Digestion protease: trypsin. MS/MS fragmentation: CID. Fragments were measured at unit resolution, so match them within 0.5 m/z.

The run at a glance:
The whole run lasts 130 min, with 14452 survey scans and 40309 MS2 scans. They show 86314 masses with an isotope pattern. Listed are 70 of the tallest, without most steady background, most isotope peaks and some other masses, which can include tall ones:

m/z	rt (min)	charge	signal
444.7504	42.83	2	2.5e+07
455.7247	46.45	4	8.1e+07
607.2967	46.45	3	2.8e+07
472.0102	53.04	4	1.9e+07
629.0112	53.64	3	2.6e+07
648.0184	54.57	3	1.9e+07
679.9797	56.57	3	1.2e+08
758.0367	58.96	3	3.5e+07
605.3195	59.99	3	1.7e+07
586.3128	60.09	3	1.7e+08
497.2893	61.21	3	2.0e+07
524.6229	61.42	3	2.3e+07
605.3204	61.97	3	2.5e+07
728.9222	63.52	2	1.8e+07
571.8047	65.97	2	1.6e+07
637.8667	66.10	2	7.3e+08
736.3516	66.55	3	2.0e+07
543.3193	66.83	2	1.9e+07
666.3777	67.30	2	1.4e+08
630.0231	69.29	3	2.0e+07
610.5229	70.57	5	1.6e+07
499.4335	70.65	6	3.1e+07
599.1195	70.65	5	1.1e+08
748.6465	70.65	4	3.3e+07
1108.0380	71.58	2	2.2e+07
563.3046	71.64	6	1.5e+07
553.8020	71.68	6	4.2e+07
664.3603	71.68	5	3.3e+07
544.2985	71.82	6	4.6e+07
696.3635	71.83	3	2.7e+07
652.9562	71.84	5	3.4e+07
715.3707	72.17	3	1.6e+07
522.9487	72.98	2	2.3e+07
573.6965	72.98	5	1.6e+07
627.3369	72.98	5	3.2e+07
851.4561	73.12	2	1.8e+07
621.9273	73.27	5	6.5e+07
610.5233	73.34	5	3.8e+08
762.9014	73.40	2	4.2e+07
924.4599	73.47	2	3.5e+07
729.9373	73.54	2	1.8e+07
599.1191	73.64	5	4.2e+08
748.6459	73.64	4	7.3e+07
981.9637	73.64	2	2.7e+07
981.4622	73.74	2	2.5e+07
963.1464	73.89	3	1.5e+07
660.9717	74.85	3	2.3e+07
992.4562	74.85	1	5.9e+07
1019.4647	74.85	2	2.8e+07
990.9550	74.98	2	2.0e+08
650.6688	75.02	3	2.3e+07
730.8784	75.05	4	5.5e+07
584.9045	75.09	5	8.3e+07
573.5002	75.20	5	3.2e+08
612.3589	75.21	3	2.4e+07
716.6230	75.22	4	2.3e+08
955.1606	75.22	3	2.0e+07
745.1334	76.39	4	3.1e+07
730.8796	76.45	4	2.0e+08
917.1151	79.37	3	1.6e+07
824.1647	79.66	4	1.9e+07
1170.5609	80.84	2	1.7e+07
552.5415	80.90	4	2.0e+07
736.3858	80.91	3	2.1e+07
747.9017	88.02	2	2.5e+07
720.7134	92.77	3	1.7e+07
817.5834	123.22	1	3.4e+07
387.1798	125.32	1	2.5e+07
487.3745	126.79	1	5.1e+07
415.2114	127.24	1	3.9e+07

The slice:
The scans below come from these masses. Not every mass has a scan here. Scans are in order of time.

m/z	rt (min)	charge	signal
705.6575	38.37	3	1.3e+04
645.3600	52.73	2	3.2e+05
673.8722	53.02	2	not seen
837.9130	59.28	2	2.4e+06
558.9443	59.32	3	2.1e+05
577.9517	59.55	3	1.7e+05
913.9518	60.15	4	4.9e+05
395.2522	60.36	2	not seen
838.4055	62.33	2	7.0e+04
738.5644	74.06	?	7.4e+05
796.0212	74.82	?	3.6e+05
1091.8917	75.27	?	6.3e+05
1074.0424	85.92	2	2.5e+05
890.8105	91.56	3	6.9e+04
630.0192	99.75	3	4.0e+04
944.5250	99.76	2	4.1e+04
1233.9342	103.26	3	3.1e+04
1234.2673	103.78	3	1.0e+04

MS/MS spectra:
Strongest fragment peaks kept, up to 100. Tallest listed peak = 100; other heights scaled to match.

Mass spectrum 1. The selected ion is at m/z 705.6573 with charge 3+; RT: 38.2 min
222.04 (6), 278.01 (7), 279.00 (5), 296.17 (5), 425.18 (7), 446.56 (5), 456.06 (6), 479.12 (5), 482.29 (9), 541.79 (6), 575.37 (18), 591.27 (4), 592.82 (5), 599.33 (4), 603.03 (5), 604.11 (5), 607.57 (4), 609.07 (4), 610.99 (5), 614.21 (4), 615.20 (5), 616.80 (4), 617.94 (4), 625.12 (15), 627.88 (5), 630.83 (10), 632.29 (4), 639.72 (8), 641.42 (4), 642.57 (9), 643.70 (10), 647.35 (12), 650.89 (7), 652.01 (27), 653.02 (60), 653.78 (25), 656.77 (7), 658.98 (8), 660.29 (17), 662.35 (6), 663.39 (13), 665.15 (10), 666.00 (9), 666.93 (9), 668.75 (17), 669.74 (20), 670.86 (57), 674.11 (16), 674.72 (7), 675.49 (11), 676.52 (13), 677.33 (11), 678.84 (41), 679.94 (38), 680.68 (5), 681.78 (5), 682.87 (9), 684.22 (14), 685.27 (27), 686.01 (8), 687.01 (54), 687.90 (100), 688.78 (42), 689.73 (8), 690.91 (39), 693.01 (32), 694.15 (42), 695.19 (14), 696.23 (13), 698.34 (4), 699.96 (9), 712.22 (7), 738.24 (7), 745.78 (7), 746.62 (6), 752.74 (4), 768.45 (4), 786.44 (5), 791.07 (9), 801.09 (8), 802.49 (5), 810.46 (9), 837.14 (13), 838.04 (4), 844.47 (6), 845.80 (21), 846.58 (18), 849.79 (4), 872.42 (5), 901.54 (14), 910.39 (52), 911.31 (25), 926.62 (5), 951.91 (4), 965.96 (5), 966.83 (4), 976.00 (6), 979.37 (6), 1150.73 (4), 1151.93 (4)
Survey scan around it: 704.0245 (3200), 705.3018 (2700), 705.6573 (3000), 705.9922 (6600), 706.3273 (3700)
Top hit: (+57.02)-THEAEIVEGENHTYC(+57.02)IR
Probability: 50%
Runners-up: TH(+57.02)EAEIVEGENHTYC(+57.02)IR (prob. 35%); anything else (prob. 15%)
Localization is not certain.
Ions assigned, assuming the first: 712.22 = y5, 482.29 = y7^2+, 575.37 = y9^2+, 639.72 = y10^2+, 810.46 = y13^2+, 845.80 = y14^2+, 910.39 = y15^2+, 653.02 = y16^3+, 296.17 = b2, 425.18 = b3, 738.24 = b6, 901.54 = y15-H2O^2+, 625.12 = b5 or b11-H2O^2+, 699.96 = precursor-H2O^3+

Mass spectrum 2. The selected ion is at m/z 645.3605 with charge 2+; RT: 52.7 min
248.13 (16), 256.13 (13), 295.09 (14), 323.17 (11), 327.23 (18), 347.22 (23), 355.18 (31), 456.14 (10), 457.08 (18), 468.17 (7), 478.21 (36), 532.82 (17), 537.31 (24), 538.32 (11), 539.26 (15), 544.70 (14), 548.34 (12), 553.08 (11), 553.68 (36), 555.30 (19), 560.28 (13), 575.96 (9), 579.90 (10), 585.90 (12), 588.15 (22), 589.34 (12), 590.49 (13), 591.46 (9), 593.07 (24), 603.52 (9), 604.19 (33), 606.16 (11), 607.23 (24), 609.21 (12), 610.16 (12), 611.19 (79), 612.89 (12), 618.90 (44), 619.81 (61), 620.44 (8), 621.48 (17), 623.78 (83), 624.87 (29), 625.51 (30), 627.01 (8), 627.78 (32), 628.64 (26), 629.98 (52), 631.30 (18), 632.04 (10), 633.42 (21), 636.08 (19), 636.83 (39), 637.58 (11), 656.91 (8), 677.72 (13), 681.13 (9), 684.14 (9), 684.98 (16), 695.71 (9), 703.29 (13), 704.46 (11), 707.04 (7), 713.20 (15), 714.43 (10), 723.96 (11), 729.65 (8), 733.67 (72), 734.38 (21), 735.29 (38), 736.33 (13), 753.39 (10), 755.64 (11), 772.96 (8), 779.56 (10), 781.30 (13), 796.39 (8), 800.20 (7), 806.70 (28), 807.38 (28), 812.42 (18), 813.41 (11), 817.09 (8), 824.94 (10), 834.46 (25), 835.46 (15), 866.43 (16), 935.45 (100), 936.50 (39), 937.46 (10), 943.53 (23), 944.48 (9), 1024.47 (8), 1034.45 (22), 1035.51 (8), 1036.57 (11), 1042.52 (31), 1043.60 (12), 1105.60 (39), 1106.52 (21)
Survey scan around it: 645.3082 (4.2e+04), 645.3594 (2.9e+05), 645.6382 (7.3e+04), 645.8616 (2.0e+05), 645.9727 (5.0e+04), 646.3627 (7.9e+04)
Top hit: AIAVTVQEMVTK
Probability: 99%
Ions assigned: 248.13 = y2, 347.22 = y3, 478.21 = y4, 607.23 = y5, 735.29 = y6, 834.46 = y7, 935.45 = y8, 468.17 = y8^2+, 1034.45 = y9, 1105.60 = y10, 256.13 = b3, 355.18 = b4, 456.14 = b5, 555.30 = b6, 812.42 = b8, 943.53 = b9, 1042.52 = b10, 537.31 = b6-H2O, 1024.47 = b10-H2O, 327.23 = a4, 538.32 = b6-H2O isotope, 736.33 = y6 isotope, 813.41 = b8 isotope, 835.46 = y7 isotope, 936.50 = y8 isotope, 944.48 = b9 isotope, 1035.51 = y9 isotope, 1043.60 = b10 isotope, 1106.52 = y10 isotope

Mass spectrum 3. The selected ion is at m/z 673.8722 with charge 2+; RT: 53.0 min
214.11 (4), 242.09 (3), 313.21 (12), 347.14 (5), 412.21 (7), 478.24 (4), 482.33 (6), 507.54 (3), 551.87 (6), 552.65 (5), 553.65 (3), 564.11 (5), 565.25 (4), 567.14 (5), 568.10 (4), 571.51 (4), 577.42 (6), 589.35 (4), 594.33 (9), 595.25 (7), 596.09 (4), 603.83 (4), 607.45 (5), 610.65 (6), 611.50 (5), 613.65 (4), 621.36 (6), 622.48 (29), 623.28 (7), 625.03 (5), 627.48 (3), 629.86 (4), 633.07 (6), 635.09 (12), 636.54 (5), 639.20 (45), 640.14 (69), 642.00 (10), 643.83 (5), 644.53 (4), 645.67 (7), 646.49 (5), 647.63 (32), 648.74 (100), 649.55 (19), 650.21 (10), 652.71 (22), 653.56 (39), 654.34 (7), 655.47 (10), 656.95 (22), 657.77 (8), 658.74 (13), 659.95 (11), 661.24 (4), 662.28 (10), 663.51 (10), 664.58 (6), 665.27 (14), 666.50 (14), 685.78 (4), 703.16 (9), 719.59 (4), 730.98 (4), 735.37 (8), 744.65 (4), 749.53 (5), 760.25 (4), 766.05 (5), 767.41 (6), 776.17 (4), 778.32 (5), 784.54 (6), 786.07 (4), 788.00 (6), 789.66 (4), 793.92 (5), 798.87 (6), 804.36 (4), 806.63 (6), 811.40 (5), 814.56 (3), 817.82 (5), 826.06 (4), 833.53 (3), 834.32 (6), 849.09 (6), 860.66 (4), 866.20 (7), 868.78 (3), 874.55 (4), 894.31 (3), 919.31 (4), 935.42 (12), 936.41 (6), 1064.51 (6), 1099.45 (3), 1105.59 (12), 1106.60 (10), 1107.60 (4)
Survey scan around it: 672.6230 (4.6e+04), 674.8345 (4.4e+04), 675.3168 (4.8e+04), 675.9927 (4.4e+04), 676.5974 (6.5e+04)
Top hit: (+57.02)-AIAVTVQEMVTK
Probability: 35%
Runners-up: anything else (prob. 65%)
Ions assigned: 347.14 = y3, 478.24 = y4, 607.45 = y5, 735.37 = y6, 935.42 = y8, 1105.59 = y10, 242.09 = b2, 313.21 = b3, 412.21 = b4, 1099.45 = b10, 589.35 = y5-H2O, 594.33 = b6-H2O, 214.11 = a2, 936.41 = y8 isotope, 1106.60 = y10 isotope

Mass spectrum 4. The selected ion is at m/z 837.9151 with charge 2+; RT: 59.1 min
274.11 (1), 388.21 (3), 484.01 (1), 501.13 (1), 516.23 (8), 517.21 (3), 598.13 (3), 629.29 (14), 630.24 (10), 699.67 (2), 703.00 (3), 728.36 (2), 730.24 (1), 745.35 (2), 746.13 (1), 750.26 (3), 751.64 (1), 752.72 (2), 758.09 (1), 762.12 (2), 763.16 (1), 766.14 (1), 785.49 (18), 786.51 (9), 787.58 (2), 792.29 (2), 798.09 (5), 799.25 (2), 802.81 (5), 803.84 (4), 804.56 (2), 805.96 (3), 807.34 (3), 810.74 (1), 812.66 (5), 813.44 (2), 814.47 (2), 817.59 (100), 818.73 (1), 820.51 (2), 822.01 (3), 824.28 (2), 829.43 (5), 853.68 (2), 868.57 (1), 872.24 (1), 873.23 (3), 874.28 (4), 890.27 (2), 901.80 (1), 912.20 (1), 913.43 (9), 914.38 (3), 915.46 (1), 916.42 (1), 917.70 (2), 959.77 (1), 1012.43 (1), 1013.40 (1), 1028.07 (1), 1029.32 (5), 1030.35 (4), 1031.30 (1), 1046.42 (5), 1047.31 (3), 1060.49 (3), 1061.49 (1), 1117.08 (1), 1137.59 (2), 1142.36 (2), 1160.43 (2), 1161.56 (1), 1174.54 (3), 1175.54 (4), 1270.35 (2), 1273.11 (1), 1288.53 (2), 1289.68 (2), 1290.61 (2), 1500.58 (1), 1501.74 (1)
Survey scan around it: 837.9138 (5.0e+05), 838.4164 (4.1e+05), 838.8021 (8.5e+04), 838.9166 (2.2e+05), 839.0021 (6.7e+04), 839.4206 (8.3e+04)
Top hit: GDVNDNFQGVLQNVR
Probability: 99%
Ions assigned: 388.21 = y3, 516.23 = y4, 629.29 = y5, 728.36 = y6, 785.49 = y7, 913.43 = y8, 1060.49 = y9, 1174.54 = y10, 890.27 = b8, 1046.42 = b10, 598.13 = b6-NH3, 745.35 = b7-NH3, 873.23 = b8-NH3, 1029.32 = b10-NH3, 1142.36 = b11-NH3, 517.21 = y4 isotope, 786.51 = y7 isotope, 914.38 = y8 isotope, 1047.31 = b10 isotope, 1061.49 = y9 isotope

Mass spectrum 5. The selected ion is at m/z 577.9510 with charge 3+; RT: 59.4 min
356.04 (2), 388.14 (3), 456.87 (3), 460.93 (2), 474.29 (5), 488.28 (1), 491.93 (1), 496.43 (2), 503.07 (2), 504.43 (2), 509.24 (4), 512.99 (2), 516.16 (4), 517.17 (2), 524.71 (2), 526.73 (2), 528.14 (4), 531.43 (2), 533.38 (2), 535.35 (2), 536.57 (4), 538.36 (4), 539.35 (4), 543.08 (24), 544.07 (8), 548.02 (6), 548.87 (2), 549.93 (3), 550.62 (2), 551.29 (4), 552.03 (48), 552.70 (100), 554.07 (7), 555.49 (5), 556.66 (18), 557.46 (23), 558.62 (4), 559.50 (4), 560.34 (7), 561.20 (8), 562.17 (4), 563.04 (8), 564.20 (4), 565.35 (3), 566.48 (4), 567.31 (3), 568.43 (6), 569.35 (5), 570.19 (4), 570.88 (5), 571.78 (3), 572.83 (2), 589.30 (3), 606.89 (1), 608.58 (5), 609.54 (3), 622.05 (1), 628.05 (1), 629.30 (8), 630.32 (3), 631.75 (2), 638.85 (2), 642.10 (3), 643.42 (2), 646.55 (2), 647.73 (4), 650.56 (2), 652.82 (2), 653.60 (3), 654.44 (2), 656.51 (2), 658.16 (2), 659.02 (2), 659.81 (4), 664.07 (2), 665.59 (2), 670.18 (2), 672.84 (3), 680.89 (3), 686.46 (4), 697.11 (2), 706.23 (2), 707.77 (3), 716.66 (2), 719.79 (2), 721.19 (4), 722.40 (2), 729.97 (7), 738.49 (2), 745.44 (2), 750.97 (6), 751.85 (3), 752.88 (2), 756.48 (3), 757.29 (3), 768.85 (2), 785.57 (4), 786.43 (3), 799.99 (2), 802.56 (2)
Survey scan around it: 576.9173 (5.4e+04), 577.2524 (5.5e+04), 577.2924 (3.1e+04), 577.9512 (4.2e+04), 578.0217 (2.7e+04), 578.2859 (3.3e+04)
Top hit: (+57.02)-GDVNDNFQGVLQNVR
Probability: 35%
Runners-up: anything else (prob. 65%)
Ions assigned: 388.14 = y3, 629.30 = y5, 552.70 = b10^2+, 543.08 = b10-H2O^2+, 630.32 = y5 isotope

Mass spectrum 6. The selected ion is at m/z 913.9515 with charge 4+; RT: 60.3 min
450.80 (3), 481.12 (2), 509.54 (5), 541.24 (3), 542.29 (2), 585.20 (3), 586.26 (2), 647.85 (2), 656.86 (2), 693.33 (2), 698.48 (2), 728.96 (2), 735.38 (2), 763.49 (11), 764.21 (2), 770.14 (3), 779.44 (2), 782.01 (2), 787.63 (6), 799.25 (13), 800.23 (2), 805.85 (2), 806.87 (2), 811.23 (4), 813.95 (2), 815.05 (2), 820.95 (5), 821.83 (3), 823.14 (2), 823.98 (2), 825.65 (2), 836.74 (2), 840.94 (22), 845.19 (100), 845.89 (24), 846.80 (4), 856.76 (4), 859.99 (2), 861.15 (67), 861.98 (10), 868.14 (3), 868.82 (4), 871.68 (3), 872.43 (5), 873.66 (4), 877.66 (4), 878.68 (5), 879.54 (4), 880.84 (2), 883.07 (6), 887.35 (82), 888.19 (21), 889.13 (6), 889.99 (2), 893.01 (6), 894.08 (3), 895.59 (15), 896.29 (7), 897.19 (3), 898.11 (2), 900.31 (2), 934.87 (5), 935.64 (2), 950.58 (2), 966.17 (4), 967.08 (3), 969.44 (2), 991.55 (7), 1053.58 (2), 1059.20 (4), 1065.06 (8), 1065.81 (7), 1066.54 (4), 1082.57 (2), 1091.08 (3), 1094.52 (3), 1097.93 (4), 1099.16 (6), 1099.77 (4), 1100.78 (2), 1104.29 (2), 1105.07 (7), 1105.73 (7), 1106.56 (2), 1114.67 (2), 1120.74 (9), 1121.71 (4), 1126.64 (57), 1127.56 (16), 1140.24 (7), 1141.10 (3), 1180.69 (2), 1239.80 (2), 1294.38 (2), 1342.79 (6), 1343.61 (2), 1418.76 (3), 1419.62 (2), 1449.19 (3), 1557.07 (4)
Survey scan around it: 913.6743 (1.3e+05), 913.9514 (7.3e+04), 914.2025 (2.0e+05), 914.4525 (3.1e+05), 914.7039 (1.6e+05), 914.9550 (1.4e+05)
Top hit: YLPSPAKPDPNLYNTLDLN(+0.98)GGKGGPGDEDDPLRR
Probability: 85%
Runners-up: anything else (prob. 15%)
Ions assigned: 763.49 = y15^2+, 877.66 = y17^2+, 991.55 = y19^2+, 1099.16 = y21^2+, 1342.79 = y25^2+, 895.59 = y25^3+, 1126.64 = y32^3+, 969.44 = b9, 1066.54 = b10, 861.15 = b25^3+

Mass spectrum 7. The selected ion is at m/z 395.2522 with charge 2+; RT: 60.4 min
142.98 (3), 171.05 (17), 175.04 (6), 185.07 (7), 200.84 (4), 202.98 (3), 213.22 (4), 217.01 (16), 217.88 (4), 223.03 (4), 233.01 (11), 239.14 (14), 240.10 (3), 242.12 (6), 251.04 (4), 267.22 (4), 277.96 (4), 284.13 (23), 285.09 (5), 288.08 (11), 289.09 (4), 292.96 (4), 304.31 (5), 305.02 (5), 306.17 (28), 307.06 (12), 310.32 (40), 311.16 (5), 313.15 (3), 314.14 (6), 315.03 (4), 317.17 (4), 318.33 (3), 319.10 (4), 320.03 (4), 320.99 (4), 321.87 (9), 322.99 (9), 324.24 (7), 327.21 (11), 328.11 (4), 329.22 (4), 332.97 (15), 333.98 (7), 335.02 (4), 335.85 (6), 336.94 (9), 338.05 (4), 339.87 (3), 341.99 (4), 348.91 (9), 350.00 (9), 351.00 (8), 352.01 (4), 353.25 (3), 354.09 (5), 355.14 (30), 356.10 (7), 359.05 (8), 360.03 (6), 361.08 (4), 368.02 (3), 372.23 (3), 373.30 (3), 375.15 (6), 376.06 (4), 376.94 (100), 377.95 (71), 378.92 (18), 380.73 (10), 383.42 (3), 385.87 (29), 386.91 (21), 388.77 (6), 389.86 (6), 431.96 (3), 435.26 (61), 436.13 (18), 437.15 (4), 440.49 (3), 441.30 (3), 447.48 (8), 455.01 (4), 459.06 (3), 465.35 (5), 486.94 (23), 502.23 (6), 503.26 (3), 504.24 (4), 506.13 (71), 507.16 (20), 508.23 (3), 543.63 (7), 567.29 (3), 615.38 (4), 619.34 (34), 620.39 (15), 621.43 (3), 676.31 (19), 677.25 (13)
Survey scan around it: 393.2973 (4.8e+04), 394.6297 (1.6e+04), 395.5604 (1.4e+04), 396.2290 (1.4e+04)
Top hit: LGLAFLR
Probability: 90%
Runners-up: GILAIFR (prob. 5%)
Different peptides fit this precursor.
Ions assigned, assuming the first: 175.04 = y1, 288.08 = y2, 435.26 = y3, 506.13 = y4, 619.34 = y5, 310.32 = y5^2+, 676.31 = y6, 171.05 = b2, 284.13 = b3, 355.14 = b4, 502.23 = b5, 615.38 = b6, 327.21 = a4, 356.10 = b4 isotope, 436.13 = y3 isotope, 507.16 = y4 isotope, 620.39 = y5 isotope

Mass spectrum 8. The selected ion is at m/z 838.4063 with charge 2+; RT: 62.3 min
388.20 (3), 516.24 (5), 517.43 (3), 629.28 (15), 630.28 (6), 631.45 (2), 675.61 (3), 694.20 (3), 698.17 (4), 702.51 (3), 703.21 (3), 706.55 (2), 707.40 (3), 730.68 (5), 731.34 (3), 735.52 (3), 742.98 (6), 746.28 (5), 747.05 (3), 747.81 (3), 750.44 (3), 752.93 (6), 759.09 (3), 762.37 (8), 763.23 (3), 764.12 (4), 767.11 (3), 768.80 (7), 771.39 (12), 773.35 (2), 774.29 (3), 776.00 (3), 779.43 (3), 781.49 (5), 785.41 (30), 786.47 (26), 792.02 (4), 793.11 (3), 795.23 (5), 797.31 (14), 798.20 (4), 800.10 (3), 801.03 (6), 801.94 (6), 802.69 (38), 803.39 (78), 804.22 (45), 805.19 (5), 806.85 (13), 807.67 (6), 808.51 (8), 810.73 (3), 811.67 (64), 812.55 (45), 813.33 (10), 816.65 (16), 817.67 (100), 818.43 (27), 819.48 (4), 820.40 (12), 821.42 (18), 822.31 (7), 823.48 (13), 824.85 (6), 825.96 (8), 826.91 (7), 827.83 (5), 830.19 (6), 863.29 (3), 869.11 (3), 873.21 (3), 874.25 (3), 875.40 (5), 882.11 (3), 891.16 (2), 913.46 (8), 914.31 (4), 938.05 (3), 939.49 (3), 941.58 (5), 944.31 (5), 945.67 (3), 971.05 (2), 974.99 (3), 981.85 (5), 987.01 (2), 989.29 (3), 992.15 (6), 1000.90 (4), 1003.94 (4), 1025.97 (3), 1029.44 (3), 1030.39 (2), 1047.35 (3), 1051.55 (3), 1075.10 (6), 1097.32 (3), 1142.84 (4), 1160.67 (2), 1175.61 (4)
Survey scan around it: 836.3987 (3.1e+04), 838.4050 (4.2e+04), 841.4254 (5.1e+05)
Top hit: GDVNDN(+0.98)FQGVLQNVR
Probability: 30%
Runners-up: GDVN(+0.98)DNFQGVLQNVR (prob. 10%); anything else (prob. 60%)
Localization is not certain.
Ions assigned, assuming the first: 388.20 = y3, 516.24 = y4, 629.28 = y5, 785.41 = y7, 913.46 = y8, 1175.61 = y10, 1047.35 = b10, 1029.44 = b10-H2O, 630.28 = y5 isotope, 914.31 = y8 isotope

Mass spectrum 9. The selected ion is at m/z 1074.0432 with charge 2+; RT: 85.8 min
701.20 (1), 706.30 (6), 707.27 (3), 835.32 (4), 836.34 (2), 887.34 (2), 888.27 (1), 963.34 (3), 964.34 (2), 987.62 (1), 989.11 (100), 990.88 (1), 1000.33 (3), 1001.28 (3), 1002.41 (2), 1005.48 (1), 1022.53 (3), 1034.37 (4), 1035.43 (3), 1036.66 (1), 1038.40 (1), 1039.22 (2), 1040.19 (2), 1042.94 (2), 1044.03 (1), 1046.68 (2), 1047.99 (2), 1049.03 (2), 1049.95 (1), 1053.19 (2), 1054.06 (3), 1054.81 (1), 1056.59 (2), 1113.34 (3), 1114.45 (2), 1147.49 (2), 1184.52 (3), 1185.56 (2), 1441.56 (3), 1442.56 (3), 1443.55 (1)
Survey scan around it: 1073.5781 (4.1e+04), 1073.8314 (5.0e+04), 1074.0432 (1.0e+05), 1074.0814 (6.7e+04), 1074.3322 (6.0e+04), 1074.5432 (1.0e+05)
Top hit: (+57.02)-DASVAEAWLIAQEPYLASR
Probability: 35%
Runners-up: anything else (prob. 65%)
Ions assigned: 706.30 = y6, 835.32 = y7, 963.34 = y8, 1034.37 = y9, 1000.33 = b9, 1113.34 = b10, 1184.52 = b11, 1441.56 = b13, 707.27 = y6 isotope, 836.34 = y7 isotope, 964.34 = y8 isotope, 1001.28 = b9 isotope, 1035.43 = y9 isotope, 1114.45 = b10 isotope, 1185.56 = b11 isotope, 1442.56 = b13 isotope

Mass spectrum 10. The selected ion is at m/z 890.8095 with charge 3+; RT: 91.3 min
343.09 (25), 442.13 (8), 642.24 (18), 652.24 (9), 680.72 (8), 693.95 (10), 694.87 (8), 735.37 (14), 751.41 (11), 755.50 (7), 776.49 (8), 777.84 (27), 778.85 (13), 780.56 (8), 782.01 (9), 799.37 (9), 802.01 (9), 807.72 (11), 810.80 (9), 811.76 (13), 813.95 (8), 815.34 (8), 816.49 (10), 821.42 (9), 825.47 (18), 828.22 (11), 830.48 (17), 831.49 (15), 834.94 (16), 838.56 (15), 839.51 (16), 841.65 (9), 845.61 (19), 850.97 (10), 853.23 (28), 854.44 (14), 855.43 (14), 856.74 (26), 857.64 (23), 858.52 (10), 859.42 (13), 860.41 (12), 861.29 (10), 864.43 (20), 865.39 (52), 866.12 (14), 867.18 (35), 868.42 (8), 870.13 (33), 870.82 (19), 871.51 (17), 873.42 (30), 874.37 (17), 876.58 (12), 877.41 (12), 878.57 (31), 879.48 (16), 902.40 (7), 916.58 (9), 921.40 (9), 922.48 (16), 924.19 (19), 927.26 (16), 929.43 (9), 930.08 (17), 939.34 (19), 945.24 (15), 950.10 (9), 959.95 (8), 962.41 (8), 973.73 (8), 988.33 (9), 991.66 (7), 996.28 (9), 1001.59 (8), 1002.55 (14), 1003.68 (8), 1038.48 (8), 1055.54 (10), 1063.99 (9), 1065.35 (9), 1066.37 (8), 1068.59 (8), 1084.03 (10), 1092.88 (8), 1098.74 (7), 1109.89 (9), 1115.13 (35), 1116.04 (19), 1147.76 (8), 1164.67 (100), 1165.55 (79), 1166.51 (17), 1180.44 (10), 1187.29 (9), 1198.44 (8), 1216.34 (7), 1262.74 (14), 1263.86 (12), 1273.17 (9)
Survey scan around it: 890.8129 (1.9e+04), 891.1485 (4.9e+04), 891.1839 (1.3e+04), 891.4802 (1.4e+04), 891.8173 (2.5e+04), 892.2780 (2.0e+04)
Top hit: not identified

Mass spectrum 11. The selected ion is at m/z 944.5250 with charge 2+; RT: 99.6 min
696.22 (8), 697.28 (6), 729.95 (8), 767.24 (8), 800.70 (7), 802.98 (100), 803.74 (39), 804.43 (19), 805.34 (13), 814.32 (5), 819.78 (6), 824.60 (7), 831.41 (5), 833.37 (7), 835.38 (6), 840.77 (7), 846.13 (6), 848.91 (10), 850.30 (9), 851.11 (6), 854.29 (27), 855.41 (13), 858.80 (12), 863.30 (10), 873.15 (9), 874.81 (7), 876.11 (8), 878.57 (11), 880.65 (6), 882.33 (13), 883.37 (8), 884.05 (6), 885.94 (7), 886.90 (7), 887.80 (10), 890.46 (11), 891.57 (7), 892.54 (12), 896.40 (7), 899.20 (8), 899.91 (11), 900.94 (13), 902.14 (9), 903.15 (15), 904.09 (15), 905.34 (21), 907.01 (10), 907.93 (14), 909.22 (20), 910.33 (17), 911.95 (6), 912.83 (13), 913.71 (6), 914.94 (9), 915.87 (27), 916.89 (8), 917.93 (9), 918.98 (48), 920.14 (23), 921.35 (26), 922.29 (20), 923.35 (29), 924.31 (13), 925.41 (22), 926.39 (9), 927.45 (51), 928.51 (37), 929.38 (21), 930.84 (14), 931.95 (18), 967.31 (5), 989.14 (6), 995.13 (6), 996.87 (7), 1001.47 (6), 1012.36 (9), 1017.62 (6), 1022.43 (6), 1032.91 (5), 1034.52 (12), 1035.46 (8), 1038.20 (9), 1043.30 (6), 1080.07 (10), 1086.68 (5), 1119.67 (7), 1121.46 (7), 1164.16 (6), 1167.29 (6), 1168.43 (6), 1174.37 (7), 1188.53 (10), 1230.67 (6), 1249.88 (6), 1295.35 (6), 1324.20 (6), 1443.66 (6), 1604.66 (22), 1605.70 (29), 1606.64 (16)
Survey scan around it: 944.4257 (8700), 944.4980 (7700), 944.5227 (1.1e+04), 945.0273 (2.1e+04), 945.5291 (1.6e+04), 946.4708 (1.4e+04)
Top hit: (+57.02)-LLPVLQEALSAYLDSAK
Probability: 65%
Runners-up: anything else (prob. 35%)
Ions assigned: 696.22 = y6, 767.24 = y7, 854.29 = y8, 967.31 = y9, 1604.66 = y15, 802.98 = y15^2+, 850.30 = b7, 921.35 = b8, 1034.52 = b9, 1121.46 = b10, 833.37 = b7-NH3, 851.11 = b7 isotope, 855.41 = y8 isotope, 1035.46 = b9 isotope

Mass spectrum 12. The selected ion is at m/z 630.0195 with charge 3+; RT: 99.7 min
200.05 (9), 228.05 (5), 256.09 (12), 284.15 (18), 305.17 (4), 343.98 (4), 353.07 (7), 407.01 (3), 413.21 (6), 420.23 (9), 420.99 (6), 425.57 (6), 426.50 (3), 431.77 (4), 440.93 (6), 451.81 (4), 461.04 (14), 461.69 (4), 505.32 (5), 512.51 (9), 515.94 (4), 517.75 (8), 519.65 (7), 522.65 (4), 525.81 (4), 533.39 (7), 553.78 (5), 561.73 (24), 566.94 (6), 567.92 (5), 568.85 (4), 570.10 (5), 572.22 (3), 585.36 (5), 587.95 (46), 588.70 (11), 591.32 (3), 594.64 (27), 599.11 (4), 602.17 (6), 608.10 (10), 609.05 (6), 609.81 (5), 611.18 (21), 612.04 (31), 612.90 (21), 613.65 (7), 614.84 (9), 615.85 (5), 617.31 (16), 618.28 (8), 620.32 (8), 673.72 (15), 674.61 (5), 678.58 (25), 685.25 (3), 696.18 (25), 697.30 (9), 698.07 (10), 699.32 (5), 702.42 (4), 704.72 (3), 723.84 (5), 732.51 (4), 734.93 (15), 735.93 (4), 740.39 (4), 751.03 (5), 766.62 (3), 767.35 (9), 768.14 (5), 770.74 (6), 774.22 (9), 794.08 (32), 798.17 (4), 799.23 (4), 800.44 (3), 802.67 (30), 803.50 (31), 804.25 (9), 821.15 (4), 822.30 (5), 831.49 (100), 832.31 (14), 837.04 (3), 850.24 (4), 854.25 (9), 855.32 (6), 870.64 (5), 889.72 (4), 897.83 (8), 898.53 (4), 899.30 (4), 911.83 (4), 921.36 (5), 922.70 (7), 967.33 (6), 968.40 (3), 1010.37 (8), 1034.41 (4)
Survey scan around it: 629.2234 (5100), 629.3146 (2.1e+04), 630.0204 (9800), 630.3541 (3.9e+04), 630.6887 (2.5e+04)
Top hit: (+57.02)-LLPVLQEALSAYLDSAK
Probability: 45%
Runners-up: LLPVLQE(+57.02)ALSAYLDSAK (prob. 15%); anything else (prob. 40%)
Localization is not certain.
Ions assigned, assuming the first: 305.17 = y3, 420.23 = y4, 533.39 = y5, 696.18 = y6, 767.35 = y7, 854.25 = y8, 284.15 = b2, 921.36 = b8, 517.75 = b9^2+, 561.73 = b10^2+, 678.58 = b12^2+, 734.93 = b13^2+, 200.05 = y2-H2O, 794.08 = y15-H2O^2+, 587.95 = b11-H2O^2+, 256.09 = a2, 697.30 = y6 isotope, 855.32 = y8 isotope

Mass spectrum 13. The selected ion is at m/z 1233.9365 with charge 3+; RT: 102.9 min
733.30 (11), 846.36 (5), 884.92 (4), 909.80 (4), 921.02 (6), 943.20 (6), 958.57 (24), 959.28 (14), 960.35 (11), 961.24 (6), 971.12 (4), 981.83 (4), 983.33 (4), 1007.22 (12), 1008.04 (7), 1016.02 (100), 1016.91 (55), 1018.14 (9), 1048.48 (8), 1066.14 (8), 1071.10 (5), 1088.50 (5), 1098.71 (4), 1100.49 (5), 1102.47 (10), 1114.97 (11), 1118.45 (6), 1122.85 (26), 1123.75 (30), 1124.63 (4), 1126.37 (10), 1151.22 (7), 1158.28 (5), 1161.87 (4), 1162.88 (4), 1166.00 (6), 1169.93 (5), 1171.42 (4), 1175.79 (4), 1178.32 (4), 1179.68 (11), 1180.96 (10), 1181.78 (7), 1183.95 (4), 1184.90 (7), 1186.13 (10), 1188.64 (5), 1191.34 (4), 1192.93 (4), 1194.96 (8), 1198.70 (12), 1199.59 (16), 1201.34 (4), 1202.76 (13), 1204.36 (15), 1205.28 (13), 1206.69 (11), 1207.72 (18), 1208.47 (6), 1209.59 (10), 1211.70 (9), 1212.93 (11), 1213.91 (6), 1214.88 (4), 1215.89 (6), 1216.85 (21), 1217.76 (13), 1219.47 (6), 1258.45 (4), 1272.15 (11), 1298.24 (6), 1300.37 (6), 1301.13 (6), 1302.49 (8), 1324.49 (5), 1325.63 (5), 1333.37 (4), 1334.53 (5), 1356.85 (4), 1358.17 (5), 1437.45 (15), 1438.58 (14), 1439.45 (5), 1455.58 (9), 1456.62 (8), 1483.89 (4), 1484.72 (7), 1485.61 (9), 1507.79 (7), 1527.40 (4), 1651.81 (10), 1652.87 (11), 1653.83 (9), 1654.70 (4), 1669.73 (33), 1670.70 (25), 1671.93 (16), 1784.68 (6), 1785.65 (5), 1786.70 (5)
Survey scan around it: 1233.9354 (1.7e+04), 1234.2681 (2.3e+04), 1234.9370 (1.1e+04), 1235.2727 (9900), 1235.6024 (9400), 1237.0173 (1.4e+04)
Top hit: TLPYLVSNVIELLDVDPNDQEEDGANIDLDSQR
Probability: 90%
Ions assigned: 733.30 = y6, 846.36 = y7, 1088.50 = y10, 958.57 = y17^2+, 1016.02 = y18^2+, 1122.85 = y20^2+, 1179.68 = y21^2+, 1100.49 = b10, 1669.73 = b15, 1211.70 = b11-H2O, 1651.81 = b15-H2O, 1652.87 = b15-H2O isotope, 1670.70 = b15 isotope

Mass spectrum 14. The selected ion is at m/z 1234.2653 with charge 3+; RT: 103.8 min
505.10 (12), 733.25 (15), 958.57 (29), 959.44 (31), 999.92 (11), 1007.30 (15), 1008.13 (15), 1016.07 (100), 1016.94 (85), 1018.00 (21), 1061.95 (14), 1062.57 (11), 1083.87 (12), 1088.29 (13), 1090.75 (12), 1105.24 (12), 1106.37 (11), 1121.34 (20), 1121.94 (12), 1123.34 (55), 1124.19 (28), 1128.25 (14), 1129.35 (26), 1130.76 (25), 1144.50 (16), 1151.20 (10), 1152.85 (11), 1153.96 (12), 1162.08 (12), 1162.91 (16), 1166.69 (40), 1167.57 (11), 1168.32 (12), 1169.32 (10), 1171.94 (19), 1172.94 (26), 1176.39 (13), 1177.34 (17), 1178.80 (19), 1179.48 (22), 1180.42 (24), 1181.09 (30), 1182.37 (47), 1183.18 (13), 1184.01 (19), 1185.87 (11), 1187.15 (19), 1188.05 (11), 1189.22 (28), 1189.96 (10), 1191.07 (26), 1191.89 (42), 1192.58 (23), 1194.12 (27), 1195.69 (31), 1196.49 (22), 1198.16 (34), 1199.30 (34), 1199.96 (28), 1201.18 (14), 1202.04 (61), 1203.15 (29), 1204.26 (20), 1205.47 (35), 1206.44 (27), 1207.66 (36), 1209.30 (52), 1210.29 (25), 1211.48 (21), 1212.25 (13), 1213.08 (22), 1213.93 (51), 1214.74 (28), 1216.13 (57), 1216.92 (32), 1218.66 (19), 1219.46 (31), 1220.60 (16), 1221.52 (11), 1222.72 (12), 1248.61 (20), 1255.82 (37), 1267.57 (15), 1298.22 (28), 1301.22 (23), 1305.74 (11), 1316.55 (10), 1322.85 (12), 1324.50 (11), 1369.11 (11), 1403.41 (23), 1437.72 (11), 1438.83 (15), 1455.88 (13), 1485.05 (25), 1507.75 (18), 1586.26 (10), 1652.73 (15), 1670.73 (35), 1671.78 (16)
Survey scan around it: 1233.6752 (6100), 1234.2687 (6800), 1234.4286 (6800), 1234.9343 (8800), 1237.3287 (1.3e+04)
Top hit: no confident match

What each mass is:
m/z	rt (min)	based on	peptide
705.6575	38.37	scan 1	(+57.02)-THEAEIVEGENHTYC(+57.02)IR (site uncertain)
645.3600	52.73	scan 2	AIAVTVQEMVTK
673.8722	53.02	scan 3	(+57.02)-AIAVTVQEMVTK (only a guess)
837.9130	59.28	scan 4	GDVNDNFQGVLQNVR
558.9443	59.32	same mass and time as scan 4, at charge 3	GDVNDNFQGVLQNVR
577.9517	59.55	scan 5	(+57.02)-GDVNDNFQGVLQNVR (only a guess)
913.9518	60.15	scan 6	YLPSPAKPDPNLYNTLDLN(+0.98)GGKGGPGDEDDPLRR
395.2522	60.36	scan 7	LGLAFLR
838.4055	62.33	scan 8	GDVNDN(+0.98)FQGVLQNVR (only a guess)
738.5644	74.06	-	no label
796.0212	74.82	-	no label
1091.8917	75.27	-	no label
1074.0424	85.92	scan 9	(+57.02)-DASVAEAWLIAQEPYLASR (only a guess)
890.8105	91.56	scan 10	no label
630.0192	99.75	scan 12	(+57.02)-LLPVLQEALSAYLDSAK (only a guess)
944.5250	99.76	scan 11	(+57.02)-LLPVLQEALSAYLDSAK (uncertain)
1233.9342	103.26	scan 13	TLPYLVSNVIELLDVDPNDQEEDGANIDLDSQR
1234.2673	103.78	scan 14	no label